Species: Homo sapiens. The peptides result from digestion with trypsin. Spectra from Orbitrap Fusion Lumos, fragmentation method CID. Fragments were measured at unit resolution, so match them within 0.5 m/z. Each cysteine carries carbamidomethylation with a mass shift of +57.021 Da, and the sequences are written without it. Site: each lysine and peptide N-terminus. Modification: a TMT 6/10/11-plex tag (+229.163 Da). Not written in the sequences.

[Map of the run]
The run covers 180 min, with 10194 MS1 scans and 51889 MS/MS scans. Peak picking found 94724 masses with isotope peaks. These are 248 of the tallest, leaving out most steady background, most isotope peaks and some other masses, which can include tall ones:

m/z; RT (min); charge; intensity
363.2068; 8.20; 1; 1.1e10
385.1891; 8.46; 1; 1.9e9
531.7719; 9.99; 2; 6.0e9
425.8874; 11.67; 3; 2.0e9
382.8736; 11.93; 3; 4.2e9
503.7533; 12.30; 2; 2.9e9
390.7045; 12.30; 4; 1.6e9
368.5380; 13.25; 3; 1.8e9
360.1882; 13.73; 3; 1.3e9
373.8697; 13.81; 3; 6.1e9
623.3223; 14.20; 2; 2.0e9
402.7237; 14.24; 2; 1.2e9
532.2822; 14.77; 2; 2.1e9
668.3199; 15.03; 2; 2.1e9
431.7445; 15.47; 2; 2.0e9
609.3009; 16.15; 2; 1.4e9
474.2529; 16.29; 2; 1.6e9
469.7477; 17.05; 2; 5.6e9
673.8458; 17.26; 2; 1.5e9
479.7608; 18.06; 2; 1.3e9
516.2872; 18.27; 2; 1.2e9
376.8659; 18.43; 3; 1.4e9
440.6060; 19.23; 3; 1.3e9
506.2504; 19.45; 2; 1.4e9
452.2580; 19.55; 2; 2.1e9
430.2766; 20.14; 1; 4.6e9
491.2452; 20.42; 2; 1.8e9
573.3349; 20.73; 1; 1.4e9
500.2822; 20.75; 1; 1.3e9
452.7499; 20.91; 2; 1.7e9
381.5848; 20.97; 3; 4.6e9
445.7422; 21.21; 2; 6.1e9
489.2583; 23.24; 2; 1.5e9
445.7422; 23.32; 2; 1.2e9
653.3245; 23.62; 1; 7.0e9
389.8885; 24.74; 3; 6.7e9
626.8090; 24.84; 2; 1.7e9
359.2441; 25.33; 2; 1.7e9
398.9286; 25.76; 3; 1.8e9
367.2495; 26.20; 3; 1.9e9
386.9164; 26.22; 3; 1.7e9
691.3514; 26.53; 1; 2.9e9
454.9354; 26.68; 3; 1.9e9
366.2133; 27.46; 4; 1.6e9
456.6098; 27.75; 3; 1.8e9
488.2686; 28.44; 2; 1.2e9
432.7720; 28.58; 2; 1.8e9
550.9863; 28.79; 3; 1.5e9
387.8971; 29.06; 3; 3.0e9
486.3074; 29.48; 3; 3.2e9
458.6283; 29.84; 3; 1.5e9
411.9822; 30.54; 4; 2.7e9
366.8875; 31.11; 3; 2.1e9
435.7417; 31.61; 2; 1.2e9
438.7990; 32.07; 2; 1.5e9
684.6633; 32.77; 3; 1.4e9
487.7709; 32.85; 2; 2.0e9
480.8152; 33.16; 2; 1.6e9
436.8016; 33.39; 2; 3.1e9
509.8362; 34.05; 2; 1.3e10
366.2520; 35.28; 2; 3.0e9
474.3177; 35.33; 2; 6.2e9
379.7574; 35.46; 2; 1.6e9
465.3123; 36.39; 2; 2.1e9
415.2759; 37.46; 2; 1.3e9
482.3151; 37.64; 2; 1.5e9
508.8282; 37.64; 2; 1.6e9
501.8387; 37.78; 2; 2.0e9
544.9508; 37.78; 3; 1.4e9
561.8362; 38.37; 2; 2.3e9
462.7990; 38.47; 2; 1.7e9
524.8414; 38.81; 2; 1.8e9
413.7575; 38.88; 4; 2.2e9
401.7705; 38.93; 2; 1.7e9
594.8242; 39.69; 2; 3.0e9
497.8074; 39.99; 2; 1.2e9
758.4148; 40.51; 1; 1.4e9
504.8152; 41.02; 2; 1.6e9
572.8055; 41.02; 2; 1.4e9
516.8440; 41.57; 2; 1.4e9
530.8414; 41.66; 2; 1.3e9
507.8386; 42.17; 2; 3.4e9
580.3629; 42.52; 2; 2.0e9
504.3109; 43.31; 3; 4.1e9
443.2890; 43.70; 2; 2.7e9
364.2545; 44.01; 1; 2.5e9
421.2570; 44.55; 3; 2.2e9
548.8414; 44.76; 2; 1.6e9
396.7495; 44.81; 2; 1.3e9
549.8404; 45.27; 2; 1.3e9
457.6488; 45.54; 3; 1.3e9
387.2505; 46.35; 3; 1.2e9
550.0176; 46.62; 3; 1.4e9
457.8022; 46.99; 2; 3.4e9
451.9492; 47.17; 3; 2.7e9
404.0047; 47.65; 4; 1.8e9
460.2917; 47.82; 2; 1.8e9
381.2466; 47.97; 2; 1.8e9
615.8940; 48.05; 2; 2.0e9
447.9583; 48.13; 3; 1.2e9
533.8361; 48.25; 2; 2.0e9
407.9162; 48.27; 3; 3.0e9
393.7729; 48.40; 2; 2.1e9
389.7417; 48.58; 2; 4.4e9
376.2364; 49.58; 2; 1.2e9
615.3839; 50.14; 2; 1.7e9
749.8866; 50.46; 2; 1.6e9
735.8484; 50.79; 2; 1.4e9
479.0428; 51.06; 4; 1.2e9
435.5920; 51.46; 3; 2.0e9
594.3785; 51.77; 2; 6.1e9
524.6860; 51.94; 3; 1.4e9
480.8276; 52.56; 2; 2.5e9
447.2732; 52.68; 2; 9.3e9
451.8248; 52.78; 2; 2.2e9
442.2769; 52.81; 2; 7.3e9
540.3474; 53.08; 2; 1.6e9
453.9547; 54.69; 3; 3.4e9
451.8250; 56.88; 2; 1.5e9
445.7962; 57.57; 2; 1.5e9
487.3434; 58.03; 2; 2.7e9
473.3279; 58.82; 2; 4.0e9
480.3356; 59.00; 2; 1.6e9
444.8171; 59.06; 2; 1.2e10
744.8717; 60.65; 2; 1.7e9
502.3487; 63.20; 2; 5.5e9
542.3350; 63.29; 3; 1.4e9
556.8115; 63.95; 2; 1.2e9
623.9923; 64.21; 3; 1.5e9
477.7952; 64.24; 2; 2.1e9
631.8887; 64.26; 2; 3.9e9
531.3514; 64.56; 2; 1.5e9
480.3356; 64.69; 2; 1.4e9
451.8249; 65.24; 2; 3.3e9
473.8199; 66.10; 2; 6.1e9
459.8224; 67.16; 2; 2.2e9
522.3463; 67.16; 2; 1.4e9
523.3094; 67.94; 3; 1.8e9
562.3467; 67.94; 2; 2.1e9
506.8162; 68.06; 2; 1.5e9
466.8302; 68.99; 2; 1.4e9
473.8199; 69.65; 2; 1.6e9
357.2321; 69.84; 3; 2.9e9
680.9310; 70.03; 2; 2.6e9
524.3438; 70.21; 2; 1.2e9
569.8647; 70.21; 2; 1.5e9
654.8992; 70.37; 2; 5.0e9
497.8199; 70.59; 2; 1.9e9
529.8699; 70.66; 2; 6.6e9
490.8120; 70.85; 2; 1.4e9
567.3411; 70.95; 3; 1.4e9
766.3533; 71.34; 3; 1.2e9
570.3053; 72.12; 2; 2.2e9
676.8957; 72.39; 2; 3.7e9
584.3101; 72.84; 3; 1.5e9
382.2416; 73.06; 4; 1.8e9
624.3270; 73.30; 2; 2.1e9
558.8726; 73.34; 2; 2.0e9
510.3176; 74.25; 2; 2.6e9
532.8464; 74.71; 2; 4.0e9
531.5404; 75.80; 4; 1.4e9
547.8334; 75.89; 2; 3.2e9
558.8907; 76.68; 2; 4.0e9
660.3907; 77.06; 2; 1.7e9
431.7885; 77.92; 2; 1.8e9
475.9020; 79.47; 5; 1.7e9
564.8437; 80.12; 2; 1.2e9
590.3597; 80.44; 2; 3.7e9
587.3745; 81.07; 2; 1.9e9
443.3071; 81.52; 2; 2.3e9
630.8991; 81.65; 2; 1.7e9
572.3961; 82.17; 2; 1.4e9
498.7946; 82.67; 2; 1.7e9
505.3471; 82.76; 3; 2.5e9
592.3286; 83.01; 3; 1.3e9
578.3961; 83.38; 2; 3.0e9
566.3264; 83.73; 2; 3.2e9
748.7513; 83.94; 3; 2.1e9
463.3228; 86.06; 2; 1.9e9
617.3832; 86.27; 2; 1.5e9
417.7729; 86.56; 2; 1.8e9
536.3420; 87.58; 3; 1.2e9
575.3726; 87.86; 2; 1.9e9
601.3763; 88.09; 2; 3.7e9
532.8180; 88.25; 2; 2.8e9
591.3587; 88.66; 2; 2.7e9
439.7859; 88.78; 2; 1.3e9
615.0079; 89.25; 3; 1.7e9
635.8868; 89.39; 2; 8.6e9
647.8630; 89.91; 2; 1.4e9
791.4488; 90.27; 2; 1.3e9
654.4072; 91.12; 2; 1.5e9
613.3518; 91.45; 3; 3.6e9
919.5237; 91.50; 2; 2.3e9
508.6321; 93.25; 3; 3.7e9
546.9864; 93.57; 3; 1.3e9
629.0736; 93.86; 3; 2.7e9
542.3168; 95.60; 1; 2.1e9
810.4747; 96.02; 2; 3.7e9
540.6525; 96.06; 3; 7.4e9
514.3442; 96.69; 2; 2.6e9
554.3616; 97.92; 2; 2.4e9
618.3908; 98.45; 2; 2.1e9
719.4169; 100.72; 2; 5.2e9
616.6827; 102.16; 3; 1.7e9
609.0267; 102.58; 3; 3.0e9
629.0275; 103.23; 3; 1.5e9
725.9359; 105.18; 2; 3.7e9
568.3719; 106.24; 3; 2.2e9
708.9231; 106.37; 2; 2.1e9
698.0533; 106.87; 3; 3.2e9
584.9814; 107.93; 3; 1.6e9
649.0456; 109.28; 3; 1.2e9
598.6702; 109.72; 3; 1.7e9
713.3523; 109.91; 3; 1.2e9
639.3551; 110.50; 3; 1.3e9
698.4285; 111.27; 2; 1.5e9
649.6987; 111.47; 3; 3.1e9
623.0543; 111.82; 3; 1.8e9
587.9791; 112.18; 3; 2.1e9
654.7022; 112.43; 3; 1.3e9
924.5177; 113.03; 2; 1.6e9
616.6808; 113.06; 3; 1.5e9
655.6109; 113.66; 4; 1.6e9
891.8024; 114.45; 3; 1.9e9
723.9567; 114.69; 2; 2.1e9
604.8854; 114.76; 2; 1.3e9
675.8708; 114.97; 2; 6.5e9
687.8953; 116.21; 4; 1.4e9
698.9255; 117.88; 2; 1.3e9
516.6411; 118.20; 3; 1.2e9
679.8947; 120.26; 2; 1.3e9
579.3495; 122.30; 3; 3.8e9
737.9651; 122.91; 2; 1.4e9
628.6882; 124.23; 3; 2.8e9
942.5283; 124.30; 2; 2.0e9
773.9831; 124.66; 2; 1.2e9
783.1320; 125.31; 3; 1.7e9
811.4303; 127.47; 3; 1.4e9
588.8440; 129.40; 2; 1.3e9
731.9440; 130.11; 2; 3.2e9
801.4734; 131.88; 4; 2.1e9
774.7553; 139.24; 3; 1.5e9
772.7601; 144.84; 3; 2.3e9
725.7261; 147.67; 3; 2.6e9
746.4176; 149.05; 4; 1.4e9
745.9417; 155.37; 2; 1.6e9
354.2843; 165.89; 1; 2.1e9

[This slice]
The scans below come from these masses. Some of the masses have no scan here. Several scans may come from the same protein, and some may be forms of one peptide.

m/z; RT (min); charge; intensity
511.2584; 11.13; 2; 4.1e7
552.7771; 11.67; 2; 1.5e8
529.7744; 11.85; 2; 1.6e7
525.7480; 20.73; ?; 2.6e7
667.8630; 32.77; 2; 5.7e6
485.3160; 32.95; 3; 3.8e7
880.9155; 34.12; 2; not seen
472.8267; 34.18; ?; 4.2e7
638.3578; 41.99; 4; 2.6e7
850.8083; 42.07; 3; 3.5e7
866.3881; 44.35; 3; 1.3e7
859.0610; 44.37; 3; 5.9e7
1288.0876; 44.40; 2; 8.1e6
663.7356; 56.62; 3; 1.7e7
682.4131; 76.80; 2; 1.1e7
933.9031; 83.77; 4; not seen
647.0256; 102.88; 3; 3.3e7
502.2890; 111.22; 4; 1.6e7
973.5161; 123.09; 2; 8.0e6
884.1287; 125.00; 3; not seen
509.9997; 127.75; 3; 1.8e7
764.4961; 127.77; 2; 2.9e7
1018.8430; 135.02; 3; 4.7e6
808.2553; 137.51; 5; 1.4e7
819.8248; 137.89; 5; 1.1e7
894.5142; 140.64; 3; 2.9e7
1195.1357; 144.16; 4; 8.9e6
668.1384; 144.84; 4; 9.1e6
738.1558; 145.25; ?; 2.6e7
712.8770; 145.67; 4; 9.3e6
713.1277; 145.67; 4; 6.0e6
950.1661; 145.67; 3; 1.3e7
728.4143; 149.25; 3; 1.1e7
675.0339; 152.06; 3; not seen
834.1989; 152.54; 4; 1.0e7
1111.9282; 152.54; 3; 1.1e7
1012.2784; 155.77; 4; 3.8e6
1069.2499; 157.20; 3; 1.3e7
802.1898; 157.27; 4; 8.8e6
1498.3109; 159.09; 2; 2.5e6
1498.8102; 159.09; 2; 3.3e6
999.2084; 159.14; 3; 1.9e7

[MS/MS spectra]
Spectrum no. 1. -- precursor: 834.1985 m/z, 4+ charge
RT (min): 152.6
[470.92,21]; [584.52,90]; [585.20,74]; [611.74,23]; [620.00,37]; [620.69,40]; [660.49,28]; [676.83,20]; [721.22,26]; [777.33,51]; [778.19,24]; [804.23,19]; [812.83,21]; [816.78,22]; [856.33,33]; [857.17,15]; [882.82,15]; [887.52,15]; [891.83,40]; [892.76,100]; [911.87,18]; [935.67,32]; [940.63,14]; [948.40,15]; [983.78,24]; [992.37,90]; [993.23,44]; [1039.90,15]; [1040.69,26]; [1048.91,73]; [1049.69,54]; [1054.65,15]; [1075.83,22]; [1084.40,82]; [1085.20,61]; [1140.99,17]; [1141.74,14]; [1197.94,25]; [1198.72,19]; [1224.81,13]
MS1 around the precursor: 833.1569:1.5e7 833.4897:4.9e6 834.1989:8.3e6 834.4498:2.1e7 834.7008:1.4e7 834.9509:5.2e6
Rank 1: IIQENLNLALNSASAIGCHVVNIGAEDLR 99%
Identified fragments:
992.37  y19++
584.52  b3
1084.40  y21++
1048.91  y20++
777.33  y14++
891.83  b15++ or y17++
856.33  b14++ or y16++
660.49  y6
1197.94  y23++
812.83  y15++ or b13++
1140.99  y22++
1054.65  b7
887.52  y8
882.82  b15-H2O++ or y17-H2O++
948.40  b16++
940.63  b6

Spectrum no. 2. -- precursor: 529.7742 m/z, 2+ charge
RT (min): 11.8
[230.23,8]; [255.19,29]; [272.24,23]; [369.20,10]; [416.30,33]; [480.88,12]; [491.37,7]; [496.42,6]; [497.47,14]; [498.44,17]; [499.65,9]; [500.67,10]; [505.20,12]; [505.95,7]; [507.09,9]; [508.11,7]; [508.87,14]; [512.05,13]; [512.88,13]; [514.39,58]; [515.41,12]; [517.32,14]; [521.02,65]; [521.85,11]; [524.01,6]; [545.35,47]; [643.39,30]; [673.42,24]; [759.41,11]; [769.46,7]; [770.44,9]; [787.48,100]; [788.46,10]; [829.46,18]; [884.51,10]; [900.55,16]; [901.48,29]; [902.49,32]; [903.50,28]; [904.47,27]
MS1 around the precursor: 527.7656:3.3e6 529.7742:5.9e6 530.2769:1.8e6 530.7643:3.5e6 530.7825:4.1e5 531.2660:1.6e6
Rank 1: GEEQNPR 99%
Identified fragments:
787.48  b5
521.02  p-H2O++
514.39  y4
545.35  b3
416.30  b2
643.39  y5
255.19  y2-NH3
673.42  b4
272.24  y2
517.32  a3
515.41  y4 isotope
759.41  a5
884.51  b6
788.46  b5 isotope
770.44  b5-NH3
769.46  b5-H2O
496.42  y4-H2O

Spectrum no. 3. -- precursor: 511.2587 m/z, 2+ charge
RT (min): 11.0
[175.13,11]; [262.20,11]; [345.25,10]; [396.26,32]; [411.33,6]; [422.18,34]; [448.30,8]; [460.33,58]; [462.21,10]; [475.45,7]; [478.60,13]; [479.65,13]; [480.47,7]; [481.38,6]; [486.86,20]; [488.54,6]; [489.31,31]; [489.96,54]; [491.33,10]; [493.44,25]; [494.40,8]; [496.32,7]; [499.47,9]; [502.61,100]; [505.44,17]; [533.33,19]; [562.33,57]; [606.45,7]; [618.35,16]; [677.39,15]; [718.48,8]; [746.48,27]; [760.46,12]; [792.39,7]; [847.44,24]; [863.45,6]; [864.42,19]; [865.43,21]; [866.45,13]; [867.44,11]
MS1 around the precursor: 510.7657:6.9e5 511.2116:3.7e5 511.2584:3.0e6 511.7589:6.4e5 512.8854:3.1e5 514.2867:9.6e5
Rank 1: DDSAQTR 99%
Identified fragments:
502.61  p-H2O++
460.33  b2
562.33  y5
746.48  b5
847.44  b6
618.35  b4
677.39  y6
175.13  y1
345.25  b1
475.45  y4

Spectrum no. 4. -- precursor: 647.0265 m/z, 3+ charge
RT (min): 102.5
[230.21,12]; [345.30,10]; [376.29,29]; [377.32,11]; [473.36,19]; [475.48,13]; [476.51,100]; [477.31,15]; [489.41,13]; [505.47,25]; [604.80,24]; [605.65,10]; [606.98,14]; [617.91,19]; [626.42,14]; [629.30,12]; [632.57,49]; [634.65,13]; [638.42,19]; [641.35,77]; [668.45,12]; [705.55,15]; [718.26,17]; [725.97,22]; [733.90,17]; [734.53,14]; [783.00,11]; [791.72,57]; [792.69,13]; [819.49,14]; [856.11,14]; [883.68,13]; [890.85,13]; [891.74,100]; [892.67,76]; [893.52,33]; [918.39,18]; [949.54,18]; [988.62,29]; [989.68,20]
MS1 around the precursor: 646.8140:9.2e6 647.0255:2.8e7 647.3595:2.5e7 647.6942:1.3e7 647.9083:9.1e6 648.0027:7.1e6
Rank 1: unknown

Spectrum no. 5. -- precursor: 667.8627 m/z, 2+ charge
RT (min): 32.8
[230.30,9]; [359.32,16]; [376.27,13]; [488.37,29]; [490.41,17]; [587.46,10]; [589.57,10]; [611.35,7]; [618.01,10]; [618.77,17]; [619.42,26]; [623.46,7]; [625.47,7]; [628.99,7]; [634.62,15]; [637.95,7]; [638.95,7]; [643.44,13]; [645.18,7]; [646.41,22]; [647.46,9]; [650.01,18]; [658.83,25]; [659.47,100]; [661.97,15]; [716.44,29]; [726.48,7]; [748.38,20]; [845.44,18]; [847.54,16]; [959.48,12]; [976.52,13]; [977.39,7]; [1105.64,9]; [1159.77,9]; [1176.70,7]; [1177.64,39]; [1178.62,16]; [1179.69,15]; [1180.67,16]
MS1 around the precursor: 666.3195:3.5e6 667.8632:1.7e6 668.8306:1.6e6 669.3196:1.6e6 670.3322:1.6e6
Rank 1: EEVEENK 99%
Identified fragments:
716.44  b4
488.37  b2
619.42  y3
658.83  p-H2O++
748.38  y4
845.44  b5
490.41  y2
359.32  b1 or y1-NH3
847.54  y5
976.52  y6
376.27  y1
959.48  b6
587.46  b3
977.39  y6 isotope

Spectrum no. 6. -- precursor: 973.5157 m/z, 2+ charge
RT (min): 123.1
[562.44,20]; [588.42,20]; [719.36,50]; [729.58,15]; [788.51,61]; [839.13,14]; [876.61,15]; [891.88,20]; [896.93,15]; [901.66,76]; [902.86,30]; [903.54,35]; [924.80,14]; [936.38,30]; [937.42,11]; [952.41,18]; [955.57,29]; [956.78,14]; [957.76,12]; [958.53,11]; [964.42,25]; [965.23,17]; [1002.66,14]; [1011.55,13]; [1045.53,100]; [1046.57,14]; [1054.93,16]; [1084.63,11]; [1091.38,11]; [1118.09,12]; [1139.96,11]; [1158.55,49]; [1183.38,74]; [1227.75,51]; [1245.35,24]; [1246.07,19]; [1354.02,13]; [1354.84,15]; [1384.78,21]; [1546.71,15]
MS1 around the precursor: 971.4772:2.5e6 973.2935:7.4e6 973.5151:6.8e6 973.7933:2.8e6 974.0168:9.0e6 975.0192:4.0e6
Rank 1: GIGMMPNDIPEWK 99%
Identified fragments:
1045.53  b8
901.66  y5
788.51  y4
1227.75  y8
719.36  b5
1158.55  b9
902.86  y5 isotope
964.42  p-H2O++
1384.78  b11
562.44  y2
588.42  b4
1546.71  y11
1046.57  b8 isotope

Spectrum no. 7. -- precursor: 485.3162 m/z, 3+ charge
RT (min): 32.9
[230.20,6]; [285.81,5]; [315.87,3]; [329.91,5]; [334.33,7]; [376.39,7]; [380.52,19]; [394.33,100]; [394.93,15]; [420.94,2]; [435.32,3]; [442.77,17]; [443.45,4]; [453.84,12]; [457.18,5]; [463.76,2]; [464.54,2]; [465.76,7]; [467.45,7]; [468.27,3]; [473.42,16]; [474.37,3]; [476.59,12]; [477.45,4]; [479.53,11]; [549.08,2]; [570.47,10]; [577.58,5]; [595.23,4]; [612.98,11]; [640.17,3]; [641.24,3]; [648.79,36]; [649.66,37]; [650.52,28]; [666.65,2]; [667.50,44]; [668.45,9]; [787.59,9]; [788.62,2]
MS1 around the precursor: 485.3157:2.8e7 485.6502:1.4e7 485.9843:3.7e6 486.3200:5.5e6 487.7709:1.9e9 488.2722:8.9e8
Rank 1: AKEPPPK 99%
Identified fragments:
394.33  b3++
667.50  y4
442.77  b4++
473.42  y2
479.53  p-H2O+++
570.47  y3
787.59  b3
668.45  y4 isotope
334.33  y4++
376.39  y1
285.81  y3++
577.58  y6++
329.91  b2++
474.37  y2 isotope
788.62  b3 isotope

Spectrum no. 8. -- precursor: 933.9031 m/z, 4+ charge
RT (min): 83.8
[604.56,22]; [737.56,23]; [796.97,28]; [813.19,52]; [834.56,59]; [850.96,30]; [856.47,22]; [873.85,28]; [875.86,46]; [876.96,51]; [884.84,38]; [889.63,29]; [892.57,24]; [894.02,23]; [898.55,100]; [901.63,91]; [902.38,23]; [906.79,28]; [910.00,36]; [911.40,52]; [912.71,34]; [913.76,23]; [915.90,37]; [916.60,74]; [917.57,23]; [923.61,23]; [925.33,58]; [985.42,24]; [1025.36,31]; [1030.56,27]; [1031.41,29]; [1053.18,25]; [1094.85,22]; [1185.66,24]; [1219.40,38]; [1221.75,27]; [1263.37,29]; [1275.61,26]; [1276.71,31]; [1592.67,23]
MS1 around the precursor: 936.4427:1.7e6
Rank 1: not identified

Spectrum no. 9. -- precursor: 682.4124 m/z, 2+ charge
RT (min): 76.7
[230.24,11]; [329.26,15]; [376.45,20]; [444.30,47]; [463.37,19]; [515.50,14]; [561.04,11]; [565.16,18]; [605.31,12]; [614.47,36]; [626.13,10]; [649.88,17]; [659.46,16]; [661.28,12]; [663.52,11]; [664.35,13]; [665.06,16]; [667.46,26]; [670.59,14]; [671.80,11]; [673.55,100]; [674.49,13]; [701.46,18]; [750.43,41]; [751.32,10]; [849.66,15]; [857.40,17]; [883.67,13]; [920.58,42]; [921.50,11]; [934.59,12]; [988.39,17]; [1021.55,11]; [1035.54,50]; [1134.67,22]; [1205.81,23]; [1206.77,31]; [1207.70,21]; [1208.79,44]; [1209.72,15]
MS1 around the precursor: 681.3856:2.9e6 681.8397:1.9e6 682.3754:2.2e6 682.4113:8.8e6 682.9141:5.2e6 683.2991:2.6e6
Rank 1: VDAVSSLSK 99%
Identified fragments:
673.55  p-H2O++
1035.54  y8
444.30  b2
920.58  y7
750.43  y5
614.47  b4
376.45  y1
463.37  y2
701.46  b5
988.39  b8
849.66  y6
329.26  b1
515.50  b3
883.67  b7-H2O
663.52  y4
921.50  y7 isotope
751.32  y5 isotope

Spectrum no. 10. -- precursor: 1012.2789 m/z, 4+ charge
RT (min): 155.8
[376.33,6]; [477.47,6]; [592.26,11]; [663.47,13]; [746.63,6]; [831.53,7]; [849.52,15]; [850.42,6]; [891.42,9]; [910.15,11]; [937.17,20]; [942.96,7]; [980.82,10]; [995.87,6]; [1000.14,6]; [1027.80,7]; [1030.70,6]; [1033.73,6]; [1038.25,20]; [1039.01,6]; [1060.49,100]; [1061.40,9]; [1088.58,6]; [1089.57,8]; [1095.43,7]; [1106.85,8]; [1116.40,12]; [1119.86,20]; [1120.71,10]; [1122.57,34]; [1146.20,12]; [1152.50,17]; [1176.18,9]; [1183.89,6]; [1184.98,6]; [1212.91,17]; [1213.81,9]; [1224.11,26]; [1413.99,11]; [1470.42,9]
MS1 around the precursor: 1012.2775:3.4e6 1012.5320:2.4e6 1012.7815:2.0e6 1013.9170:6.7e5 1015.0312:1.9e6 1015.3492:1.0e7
Rank 1: DIQAPDGLAVDWIHSNIYWTDSVLGTVSVADTK as its M+1 isotope 85%
Identified fragments:
1119.86  b18++
1038.25  b17++
1212.91  b19++
849.52  y6
663.47  y4
592.26  y3
1413.99  b23++
1470.42  b24++
1089.57  y9-NH3
1106.85  y9
831.53  y6-H2O
850.42  y6 isotope
477.47  y2
1033.73  y17-H2O++
376.33  y1
1088.58  y9-H2O

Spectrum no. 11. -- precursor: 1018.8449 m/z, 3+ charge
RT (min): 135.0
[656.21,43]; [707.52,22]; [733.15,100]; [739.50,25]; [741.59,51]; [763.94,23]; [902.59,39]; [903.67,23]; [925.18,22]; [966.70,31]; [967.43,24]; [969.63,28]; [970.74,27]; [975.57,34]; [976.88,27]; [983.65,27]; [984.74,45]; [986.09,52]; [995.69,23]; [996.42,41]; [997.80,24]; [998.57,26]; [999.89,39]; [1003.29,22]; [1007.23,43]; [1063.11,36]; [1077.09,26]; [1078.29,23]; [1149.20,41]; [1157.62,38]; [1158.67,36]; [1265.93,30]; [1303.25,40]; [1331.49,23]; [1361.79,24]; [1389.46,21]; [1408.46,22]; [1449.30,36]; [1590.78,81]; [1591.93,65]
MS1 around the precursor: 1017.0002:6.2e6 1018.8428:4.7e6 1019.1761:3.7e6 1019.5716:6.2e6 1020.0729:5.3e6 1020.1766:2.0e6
Rank 1: AVLIDEVCTMNDGPHSALYTMMK 90%
Identified fragments:
733.15  y11++
1590.78  b12
1591.93  b12 isotope
741.59  b5
902.59  y5
1157.62  y18++
969.63  b7
1077.09  b18++
998.57  y6-NH3
739.50  y4
1361.79  b10
903.67  y5 isotope

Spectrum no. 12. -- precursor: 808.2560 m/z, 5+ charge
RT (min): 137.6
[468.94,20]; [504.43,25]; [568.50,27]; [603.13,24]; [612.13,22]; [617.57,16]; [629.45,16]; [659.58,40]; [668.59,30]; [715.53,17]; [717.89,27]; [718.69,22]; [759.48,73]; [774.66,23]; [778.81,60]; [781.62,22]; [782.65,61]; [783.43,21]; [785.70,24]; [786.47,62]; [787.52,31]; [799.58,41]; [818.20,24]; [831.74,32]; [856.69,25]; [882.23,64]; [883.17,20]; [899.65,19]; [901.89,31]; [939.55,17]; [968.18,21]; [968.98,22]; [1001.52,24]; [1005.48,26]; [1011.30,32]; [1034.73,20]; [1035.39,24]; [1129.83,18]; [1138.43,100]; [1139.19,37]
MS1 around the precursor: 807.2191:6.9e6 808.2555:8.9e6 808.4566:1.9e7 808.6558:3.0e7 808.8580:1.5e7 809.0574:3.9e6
Rank 1: GSLAAVAHAQSLVEAQPNVDKLVEDHLAVQSLIR 90%
Identified fragments:
1138.43  y18++
759.48  y18+++
882.23  b16++
786.47  y7
782.65  b14++
799.58  b7
1011.30  y25+++
901.89  y22+++
787.52  y7 isotope
668.59  b12++
568.50  b10++
717.89  b13++
504.43  b9++
1001.52  b25+++
818.20  b15++
612.13  b11++
1034.73  y26+++
468.94  b8++
899.65  y8
715.53  y6
939.55  y23+++
629.45  b5

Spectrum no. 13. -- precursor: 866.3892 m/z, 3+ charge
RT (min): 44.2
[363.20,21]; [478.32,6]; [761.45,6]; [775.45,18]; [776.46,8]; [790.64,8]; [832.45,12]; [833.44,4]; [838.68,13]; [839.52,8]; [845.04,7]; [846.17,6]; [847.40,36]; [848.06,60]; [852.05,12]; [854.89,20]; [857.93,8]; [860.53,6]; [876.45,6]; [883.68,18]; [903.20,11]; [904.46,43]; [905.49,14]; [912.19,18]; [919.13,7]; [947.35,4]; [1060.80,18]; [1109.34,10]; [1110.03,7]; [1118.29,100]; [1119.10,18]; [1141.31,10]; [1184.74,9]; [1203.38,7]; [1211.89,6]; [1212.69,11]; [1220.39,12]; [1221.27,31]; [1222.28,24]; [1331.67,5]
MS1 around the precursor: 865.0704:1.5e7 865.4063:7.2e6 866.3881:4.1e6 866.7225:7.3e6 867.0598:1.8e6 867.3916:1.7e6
Rank 1: no confident match

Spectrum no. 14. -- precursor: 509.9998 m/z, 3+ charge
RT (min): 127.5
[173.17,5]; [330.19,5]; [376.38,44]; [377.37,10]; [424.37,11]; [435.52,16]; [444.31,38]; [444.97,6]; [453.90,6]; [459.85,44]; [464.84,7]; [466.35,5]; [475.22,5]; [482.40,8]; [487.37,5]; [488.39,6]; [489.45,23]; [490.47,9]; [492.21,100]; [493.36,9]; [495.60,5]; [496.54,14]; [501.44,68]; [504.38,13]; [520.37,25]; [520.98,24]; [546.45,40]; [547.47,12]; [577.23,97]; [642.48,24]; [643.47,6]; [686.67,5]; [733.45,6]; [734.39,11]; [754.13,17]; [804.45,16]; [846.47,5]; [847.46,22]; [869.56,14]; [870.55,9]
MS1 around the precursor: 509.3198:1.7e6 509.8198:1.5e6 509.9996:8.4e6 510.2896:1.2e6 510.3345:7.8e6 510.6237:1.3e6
Rank 1: ELGLGLGLGLK 99%
Identified fragments:
492.21  b8++
577.23  b10++
501.44  a3
376.38  y1
546.45  y3
520.37  b9++
642.48  b4
489.45  y2
435.52  b7++
869.56  b7
504.38  p-H2O+++
547.47  y3 isotope
377.37  y1 isotope
870.55  b7 isotope
490.47  y2 isotope
643.47  b4 isotope

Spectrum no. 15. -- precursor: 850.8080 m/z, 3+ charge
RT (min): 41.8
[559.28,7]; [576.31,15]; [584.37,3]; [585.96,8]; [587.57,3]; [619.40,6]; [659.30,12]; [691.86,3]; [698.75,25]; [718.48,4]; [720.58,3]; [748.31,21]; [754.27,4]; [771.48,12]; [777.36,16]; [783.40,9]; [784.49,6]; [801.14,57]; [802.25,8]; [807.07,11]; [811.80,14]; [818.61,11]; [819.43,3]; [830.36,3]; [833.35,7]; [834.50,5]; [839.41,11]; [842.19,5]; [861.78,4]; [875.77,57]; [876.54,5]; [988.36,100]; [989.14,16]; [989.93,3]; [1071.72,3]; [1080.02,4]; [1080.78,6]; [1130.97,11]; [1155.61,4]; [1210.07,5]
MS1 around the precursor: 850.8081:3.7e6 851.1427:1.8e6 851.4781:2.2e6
Rank 1: KPKEPQPEQPQPSTSAN 99%
Identified fragments:
988.36  b11++
801.14  y8 or b16-H2O+++
875.77  b9++
698.75  b6++
576.31  y6
811.80  b8++
659.30  b11+++
1130.97  b14++
807.07  b16+++
783.40  b15+++ or y8-H2O
585.96  b4++
1155.61  y11
587.57  b1

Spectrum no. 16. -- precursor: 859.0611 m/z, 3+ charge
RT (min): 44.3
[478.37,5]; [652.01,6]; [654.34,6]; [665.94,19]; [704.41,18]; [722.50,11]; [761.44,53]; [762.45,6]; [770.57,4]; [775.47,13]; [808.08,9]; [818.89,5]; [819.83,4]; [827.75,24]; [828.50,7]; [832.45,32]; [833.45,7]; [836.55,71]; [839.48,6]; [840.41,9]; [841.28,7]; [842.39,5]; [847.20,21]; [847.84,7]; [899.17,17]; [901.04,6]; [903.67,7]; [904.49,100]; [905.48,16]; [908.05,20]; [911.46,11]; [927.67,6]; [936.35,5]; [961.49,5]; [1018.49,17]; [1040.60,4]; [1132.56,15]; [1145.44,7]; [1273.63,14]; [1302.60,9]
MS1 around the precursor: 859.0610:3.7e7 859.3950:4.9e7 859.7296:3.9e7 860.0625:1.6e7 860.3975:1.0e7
Rank 1: SGGGTGEEPGSQGLNGEAGPEDSTR 90%
Identified fragments:
904.49  b8
836.55  y17++
761.44  y7
832.45  y8
908.05  b18++
665.94  b13++
704.41  y6
1018.49  y10
899.17  b18-H2O++
905.48  b8 isotope
1132.56  y11
1273.63  b12
775.47  b7
722.50  b14++
808.08  b16++
1302.60  y13
833.45  y8 isotope
927.67  b19-H2O++
762.45  y7 isotope
901.04  y18++
652.01  y13++
478.37  y4
961.49  y9
770.57  b15-H2O++

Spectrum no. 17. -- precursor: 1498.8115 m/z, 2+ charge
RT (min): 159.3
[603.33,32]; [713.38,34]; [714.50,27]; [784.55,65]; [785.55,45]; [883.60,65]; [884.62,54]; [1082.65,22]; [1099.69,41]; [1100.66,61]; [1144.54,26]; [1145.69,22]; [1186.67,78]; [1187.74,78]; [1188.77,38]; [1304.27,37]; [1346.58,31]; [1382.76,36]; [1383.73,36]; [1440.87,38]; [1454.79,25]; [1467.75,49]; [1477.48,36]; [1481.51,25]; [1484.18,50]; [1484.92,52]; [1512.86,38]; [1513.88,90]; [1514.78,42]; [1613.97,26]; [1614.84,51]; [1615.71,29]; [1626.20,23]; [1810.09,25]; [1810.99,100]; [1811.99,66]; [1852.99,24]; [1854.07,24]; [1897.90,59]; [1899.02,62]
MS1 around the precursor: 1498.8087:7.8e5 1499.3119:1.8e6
Rank 1: QQNLAVSESPVTPSALAELLDLLDSR as its M+1 isotope 55%; else QQN(deam)LAVSESPVTPSALAELLDLLDSR 20%; else Q(deam)QNLAVSESPVTPSALAELLDLLDSR 5%; else QQ(deam)NLAVSESPVTPSALAELLDLLDSR 5%
Either deamidation, or the instrument picked a heavier isotope.
Identified fragments, taking the likeliest candidate:
1186.67  b9
883.60  b6
784.55  b5
1099.69  b8
1512.86  y14
1383.73  b11 isotope
1382.76  b11
713.38  b4
603.33  y5
1144.54  y10
1613.97  y15
1810.09  y17
1145.69  y10 isotope
1082.65  b8-NH3

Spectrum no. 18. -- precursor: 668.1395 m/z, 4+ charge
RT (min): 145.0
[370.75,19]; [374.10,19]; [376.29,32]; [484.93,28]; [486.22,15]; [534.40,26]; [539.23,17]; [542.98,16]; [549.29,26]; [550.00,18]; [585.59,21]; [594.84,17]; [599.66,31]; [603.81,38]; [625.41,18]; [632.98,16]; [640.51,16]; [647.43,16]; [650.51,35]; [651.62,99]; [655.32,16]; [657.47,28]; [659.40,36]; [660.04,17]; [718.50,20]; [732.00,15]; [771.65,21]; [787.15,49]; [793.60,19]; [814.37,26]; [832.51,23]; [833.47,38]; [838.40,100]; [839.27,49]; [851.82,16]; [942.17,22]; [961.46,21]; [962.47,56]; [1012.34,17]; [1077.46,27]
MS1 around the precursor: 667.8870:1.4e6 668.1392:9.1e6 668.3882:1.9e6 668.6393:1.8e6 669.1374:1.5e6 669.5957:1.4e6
Rank 1: no reliable match

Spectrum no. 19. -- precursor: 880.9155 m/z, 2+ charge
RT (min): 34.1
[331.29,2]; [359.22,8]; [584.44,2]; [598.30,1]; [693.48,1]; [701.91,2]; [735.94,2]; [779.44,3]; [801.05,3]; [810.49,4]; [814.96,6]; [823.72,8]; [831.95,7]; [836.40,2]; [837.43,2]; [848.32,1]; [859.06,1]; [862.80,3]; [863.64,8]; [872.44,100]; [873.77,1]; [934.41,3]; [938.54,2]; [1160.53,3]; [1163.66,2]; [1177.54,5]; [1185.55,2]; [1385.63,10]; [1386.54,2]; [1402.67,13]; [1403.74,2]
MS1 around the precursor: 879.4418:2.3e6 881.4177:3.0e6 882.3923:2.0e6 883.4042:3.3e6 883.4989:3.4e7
Rank 1: no peptide assigned

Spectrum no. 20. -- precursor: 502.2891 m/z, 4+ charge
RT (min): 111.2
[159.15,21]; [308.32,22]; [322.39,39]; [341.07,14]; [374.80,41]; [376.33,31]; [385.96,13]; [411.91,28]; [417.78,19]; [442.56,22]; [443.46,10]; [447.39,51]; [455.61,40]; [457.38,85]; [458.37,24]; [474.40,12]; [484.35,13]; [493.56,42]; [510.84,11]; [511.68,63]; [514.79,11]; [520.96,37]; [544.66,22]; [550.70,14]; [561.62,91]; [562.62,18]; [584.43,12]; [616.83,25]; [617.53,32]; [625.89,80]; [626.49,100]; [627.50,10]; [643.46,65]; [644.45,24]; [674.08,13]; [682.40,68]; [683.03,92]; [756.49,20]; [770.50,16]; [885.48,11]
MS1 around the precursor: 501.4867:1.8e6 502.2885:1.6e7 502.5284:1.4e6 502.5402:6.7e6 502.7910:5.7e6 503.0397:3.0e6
Rank 1: NIWLETHIWHAK 99%
Identified fragments:
561.62  y7++
457.38  b2
625.89  y8++
682.40  y9++
643.46  b3
447.39  y2
374.80  y7+++
455.61  y9+++
520.96  b10+++
376.33  y1
644.45  b3 isotope
458.37  b2 isotope
544.66  b11+++
442.56  y5++
159.15  W immonium
756.49  b4
417.78  y8+++
770.50  y4
341.07  y6+++
385.96  y4++
584.43  y3
510.84  y6++
885.48  b5

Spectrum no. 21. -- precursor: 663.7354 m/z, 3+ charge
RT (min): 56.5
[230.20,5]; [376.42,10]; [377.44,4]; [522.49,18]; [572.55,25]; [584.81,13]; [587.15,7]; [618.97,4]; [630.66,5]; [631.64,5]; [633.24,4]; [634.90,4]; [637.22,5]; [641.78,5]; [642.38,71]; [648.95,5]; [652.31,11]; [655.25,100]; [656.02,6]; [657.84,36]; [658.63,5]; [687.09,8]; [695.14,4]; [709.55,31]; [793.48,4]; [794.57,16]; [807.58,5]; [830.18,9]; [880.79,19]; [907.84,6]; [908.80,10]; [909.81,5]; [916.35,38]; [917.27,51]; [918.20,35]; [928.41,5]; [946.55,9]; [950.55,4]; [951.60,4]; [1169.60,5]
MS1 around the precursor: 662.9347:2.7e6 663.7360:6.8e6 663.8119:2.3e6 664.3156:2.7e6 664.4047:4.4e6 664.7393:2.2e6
Rank 1: TASQLSENKPVK 99%
Identified fragments:
657.84  p-H2O+++
709.55  b9++
572.55  y3
794.57  y10++
376.42  y1
946.55  b7
830.18  y11++
687.09  y8++
587.15  y6++
630.66  y7++
807.58  b11++

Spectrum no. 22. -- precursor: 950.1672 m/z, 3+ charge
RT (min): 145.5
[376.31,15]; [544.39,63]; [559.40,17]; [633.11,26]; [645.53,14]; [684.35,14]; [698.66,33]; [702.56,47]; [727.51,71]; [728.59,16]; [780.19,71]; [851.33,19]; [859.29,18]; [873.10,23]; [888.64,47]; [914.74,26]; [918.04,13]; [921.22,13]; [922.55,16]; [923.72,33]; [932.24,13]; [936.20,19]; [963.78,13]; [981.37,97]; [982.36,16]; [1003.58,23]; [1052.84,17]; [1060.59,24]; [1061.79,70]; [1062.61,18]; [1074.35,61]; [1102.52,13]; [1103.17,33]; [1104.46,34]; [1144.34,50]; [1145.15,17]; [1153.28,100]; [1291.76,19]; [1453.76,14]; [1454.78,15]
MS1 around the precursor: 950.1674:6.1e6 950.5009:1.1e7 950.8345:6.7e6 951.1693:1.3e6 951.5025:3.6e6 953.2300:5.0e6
Rank 1: AIVVDPVHGFMYWTDWGTPAK 99%
Identified fragments:
1153.28  b18++
981.37  b15++
727.51  b5 or y10++
780.19  b12++
1061.79  y16++
544.39  y3
1074.35  b16++
1144.34  b18-H2O++
702.56  y5
888.64  y6
1104.46  y8
698.66  b11++
923.72  b14++ or b7
633.11  b10++
914.74  b14-H2O++
1060.59  b8
873.10  b13++
1003.58  y7
1052.84  y16-H2O++
559.40  b9++
376.31  y1
1454.78  y10 isotope
1453.76  y10
645.53  y4
684.35  y5-H2O
1102.52  b17++
963.78  y14++

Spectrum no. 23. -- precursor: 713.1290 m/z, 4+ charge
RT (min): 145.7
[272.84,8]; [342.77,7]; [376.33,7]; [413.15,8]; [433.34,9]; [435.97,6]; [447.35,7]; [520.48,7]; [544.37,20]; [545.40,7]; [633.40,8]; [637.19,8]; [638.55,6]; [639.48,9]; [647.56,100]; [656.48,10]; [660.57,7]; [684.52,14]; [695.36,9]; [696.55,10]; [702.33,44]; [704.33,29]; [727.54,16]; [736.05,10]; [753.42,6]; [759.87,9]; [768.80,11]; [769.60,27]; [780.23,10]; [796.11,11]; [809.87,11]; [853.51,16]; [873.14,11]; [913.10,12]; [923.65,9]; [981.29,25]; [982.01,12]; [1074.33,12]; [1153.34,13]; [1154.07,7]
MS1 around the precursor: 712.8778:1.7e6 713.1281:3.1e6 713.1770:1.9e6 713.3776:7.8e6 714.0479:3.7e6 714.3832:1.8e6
Rank 1: AIVVDPVHGFMYWTDWGTPAK as its M+1 isotope 90%
Identified fragments:
702.33  y5
981.29  b15++
544.37  y3
727.54  b5 or y10++
684.52  y5-H2O
1153.34  b18++
1074.33  b16++
873.14  b13++
780.23  b12++
923.65  b7 or b14++
272.84  y3++
376.33  y1
545.40  y3 isotope
447.35  y2

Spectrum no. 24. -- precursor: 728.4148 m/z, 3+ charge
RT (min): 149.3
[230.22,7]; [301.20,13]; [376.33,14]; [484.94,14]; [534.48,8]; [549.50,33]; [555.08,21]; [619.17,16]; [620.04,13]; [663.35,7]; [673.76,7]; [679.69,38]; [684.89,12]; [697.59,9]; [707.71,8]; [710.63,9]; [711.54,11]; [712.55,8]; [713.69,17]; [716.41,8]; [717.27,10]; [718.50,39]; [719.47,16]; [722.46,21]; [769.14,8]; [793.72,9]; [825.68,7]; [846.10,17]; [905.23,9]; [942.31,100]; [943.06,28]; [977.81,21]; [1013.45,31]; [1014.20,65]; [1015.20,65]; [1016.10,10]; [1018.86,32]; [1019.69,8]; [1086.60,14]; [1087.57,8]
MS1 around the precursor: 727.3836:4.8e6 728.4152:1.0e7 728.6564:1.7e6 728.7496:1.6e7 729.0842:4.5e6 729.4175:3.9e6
Rank 1: APSIIFIDELDAIGTK + a sodium ion in place of a proton (+21.982 Da) (site open) 90%
Identified fragments:
942.31  y15++
718.50  y5
549.50  y8++
722.46  p-H2O+++
719.47  y5 isotope
1086.60  b8
376.33  y1
484.94  y7++
301.20  b1
711.54  b5
793.72  y12++
534.48  y3
769.14  b12++
1087.57  b8 isotope
825.68  b13++
663.35  y10++
230.22  y2-H2O++

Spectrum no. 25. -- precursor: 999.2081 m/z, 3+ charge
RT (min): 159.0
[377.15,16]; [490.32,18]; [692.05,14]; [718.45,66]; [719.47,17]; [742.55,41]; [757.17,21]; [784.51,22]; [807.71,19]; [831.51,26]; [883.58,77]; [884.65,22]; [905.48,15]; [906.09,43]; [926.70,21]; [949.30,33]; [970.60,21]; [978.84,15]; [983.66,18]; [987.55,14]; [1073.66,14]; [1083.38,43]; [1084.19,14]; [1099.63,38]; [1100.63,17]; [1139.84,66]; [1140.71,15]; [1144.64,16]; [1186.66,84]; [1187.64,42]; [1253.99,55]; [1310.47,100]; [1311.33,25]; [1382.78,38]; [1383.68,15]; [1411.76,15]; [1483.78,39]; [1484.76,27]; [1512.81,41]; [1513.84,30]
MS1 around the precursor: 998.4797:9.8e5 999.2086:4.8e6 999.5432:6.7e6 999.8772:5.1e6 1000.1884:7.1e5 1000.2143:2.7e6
Rank 1: QQNLAVSESPVTPSALAELLDLLDSR 99%
Identified fragments:
1310.47  b23++
1186.66  b9
883.58  b6
718.45  y6
1139.84  b20++
1253.99  b22++
1083.38  b19++
1187.64  b9 isotope
1512.81  y14
742.55  b12++
1483.78  b12
1099.63  b8
1382.78  b11
949.30  y18++
1513.84  y14 isotope
1484.76  b12 isotope
831.51  y7
784.51  b5
884.65  b6 isotope
926.70  b16++
757.17  y14++
970.60  b7
807.71  y15++
490.32  y4
1100.63  b8 isotope
719.47  y6 isotope
377.15  y3
1144.64  y10
905.48  y17++
1383.68  b11 isotope
1073.66  y9
692.05  b11++

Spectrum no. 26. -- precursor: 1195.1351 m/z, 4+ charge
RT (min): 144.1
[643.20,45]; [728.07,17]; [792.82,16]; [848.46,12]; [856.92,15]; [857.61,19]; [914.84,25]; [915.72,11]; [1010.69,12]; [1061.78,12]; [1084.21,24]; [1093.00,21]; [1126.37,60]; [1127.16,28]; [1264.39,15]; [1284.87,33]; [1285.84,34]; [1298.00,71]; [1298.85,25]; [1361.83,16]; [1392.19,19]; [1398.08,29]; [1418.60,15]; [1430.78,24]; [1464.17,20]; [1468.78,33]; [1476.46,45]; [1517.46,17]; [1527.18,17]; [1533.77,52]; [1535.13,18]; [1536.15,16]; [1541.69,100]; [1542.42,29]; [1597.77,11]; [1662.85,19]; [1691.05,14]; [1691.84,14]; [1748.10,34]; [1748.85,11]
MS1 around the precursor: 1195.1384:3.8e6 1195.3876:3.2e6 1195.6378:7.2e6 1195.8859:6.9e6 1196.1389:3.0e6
Rank 1: CSEGSFLLTTFPRPVTVEPMDQLDDEEGLPEKLVIK 90%
Identified fragments:
1298.00  b21++
1126.37  b18++
643.20  y7++
1284.87  y7
1398.08  y8
914.84  y12++
1430.78  b34+++
728.07  y9++
1527.18  y23++
1361.83  b22++
792.82  y10++
1264.39  y18++
1418.60  b23++
1691.05  b28++
1061.78  b17++
1010.69  b7
1597.77  b26++

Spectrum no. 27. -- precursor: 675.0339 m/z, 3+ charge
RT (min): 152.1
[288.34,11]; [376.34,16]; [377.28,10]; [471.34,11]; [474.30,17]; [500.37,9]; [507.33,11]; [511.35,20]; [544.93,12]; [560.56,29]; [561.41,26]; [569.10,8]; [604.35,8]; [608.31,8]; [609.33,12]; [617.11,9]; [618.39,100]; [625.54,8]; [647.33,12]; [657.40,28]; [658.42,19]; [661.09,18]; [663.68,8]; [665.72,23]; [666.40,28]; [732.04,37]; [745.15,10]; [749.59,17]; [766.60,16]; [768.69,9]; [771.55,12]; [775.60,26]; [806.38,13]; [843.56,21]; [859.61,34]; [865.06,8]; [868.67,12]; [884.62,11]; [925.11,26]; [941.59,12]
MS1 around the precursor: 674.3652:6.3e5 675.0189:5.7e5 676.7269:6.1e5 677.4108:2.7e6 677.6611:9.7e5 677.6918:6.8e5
Rank 1: VDITLLGFENMSWIR 99%
Identified fragments:
732.04  b11++
859.61  b13-H2O++
666.40  b10++
657.40  b10-H2O++
925.11  b14++
775.60  b12++
474.30  y3
766.60  b12-H2O++
806.38  y6
771.55  b5
544.93  b8++
868.67  b13++
609.33  b9++
941.59  b7
471.34  b7++
288.34  y2
884.62  b6

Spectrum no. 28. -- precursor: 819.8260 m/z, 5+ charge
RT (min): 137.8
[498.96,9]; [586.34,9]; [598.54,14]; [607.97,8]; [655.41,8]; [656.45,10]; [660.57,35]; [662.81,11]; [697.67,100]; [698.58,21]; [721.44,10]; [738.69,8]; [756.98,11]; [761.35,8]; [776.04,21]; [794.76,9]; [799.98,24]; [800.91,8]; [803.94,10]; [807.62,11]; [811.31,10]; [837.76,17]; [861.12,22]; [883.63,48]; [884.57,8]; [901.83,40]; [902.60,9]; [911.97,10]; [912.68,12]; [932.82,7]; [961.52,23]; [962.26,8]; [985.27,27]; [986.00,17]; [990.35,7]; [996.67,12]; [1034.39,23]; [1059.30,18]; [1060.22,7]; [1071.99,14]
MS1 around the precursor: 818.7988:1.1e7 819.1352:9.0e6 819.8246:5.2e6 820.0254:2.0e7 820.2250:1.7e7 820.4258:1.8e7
Rank 1: ELNSPILFAFSHLESSDGEAGRDPPAKDVMPGPR 90%
Identified fragments:
697.67  y11++
883.63  b6
901.83  b23+++
660.57  y17+++
799.98  y21+++
961.52  y25+++ or y16++
1059.30  b17++
837.76  y22+++
996.67  b7
756.98  y20+++
656.45  y6
586.34  b3
655.41  b4-H2O
607.97  b9++
884.57  b6 isotope
990.35  y17++

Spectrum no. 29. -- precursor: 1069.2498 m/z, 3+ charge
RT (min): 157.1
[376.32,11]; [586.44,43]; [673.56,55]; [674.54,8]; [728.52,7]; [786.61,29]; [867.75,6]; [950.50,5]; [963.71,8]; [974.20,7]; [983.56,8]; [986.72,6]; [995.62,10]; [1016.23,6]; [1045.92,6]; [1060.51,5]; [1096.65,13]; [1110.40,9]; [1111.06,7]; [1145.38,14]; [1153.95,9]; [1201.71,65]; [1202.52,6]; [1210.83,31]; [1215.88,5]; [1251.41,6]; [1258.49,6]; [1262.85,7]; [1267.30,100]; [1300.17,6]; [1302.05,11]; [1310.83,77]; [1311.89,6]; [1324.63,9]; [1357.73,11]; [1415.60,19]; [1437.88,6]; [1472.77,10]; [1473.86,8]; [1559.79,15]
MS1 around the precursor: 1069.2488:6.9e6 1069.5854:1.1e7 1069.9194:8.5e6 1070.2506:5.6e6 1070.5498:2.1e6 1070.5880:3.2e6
Rank 1: LEAAGGPSALNFDSPSSLFESLISPIK 99%
Identified fragments:
1267.30  b23++
1310.83  b24++
1201.71  b22-H2O++
673.56  y4
586.44  y3
1210.83  b22++
786.61  y5
1415.60  b26++
1559.79  b14
1145.38  b21-H2O++
1096.65  b10
1357.73  b12
1302.05  b24-H2O++ or b24-NH3++
376.32  y1
1472.77  b13
1110.40  b20++
1153.95  b21++
963.71  b18-H2O++
1473.86  b13 isotope
674.54  y4 isotope
983.56  b9
728.52  b6
1262.85  y9
1045.92  b19++
986.72  y7
867.75  y14++

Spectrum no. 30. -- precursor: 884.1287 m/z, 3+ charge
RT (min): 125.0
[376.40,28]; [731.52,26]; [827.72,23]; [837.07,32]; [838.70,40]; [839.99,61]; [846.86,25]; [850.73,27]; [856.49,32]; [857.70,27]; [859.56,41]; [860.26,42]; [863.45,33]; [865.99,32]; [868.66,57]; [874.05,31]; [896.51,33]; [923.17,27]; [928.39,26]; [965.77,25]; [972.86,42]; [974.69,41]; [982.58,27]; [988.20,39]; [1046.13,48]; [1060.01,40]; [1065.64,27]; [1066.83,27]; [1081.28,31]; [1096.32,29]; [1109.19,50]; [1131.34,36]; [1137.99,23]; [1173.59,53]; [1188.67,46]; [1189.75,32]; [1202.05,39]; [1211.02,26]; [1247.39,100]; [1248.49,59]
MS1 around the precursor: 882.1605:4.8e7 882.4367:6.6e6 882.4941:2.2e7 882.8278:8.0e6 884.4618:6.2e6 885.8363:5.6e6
Rank 1: CGIIGEIGCSWPLTESERK 90%
Identified fragments:
839.99  y12++
1046.13  y16++
1188.67  y8
859.56  b6
1060.01  b17++
1131.34  y18++
896.51  y13++
837.07  b13++
376.40  y1
731.52  y10++ or y4-NH3
1137.99  b18++

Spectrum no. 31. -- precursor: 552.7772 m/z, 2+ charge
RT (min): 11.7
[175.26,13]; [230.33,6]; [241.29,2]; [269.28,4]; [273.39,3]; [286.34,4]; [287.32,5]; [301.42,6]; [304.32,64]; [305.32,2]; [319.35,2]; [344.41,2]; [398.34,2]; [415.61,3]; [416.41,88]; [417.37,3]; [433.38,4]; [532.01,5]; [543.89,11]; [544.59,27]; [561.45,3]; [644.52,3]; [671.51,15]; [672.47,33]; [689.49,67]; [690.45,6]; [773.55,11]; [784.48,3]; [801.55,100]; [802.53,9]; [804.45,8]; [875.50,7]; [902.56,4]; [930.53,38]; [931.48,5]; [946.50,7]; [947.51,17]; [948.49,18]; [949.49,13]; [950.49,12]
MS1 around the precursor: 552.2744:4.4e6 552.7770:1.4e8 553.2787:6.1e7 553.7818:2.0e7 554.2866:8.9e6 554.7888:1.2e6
Rank 1: ADQQEER 99%
Identified fragments:
801.55  b5
416.41  b2
689.49  y5
304.32  y2
930.53  b6
672.47  b4
671.51  y5-H2O
175.26  y1
543.89  p-H2O++
773.55  a5
802.53  b5 isotope
804.45  y6
690.45  y5 isotope
301.42  b1
287.32  y2-NH3
931.48  b6 isotope
902.56  a6
433.38  y3
286.34  y2-H2O
417.37  b2 isotope
784.48  b5-NH3
644.52  a4
561.45  y4
273.39  a1
398.34  b2-H2O

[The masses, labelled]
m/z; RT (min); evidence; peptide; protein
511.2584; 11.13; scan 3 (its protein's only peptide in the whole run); DDSAQTR; RNF2 (rests on one peptide)
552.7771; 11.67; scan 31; ADQQEER; DDX24
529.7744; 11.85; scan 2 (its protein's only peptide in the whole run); GEEQNPR; TMEM51 (rests on one peptide)
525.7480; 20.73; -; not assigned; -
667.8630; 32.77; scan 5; EEVEENK; BRD4
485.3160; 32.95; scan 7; AKEPPPK; BRD4
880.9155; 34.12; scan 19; not assigned; -
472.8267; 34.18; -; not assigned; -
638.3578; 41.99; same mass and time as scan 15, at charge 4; KPKEPQPEQPQPSTSAN; DDX24
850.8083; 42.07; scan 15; KPKEPQPEQPQPSTSAN; DDX24
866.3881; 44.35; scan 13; not assigned; -
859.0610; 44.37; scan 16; SGGGTGEEPGSQGLNGEAGPEDSTR; PPM1G
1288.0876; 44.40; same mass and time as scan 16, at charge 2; SGGGTGEEPGSQGLNGEAGPEDSTR; PPM1G
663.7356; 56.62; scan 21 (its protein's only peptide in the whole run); TASQLSENKPVK; NKTR (rests on one peptide)
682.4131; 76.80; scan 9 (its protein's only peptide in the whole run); VDAVSSLSK; RTN3 (rests on one peptide)
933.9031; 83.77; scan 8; not assigned; -
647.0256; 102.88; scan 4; not assigned; -
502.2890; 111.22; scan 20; NIWLETHIWHAK; POP1
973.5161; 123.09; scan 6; GIGMMPNDIPEWK; DHX8
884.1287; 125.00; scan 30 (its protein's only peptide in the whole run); CGIIGEIGCSWPLTESERK; PTER (rests on one peptide)
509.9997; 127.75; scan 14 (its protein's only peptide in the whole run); ELGLGLGLGLK; RBM42 (rests on one peptide)
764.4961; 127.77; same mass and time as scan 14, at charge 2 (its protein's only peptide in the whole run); ELGLGLGLGLK; RBM42 (rests on one peptide)
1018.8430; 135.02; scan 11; AVLIDEVCTMNDGPHSALYTMMK; PUM1
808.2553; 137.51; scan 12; GSLAAVAHAQSLVEAQPNVDKLVEDHLAVQSLIR; OGDH
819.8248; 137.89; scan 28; ELNSPILFAFSHLESSDGEAGRDPPAKDVMPGPR; ADGRE5
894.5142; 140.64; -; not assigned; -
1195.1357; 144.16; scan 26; CSEGSFLLTTFPRPVTVEPMDQLDDEEGLPEKLVIK; NONO
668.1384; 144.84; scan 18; not assigned; -
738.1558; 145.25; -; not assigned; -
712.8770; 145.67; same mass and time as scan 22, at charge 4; AIVVDPVHGFMYWTDWGTPAK; LDLR
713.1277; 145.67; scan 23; AIVVDPVHGFMYWTDWGTPAK as its M+1 isotope; LDLR
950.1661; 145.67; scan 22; AIVVDPVHGFMYWTDWGTPAK; LDLR
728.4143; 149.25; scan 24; APSIIFIDELDAIGTK with a sodium ion in place of a proton (+21.982 Da) (unlocalised); PSMC3
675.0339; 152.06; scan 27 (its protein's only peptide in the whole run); VDITLLGFENMSWIR; ANKRD13A (rests on one peptide)
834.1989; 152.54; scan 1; IIQENLNLALNSASAIGCHVVNIGAEDLR; PLS3
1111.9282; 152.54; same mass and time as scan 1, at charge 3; IIQENLNLALNSASAIGCHVVNIGAEDLR; PLS3
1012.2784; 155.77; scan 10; DIQAPDGLAVDWIHSNIYWTDSVLGTVSVADTK as its M+1 isotope; LDLR
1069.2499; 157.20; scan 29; LEAAGGPSALNFDSPSSLFESLISPIK; RIOX2
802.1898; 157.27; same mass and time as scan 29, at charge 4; LEAAGGPSALNFDSPSSLFESLISPIK; RIOX2
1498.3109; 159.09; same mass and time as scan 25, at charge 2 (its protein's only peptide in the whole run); QQNLAVSESPVTPSALAELLDLLDSR; GATB (rests on one peptide)
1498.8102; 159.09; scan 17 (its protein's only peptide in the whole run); QQNLAVSESPVTPSALAELLDLLDSR as its M+1 isotope (uncertain); GATB (rests on one peptide)
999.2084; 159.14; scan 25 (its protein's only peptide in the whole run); QQNLAVSESPVTPSALAELLDLLDSR; GATB (rests on one peptide)

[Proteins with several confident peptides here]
- Scans 5 and 7: 2 peptides of Bromodomain-containing protein 4 (BRD4, O60885). These scans cover residues 555-561 and 565-571 of its 1362 residues.
- Scans 10, 22 and 23: 2 peptides of Low-density lipoprotein receptor (LDLR, P01130). These scans cover residues 472-504 and 521-541 of its 860 residues.
- Scans 15 and 31: 2 peptides of ATP-dependent RNA helicase DDX24 (DDX24, Q9GZR7). These scans cover residues 773-779 and 843-859 of its 859 residues.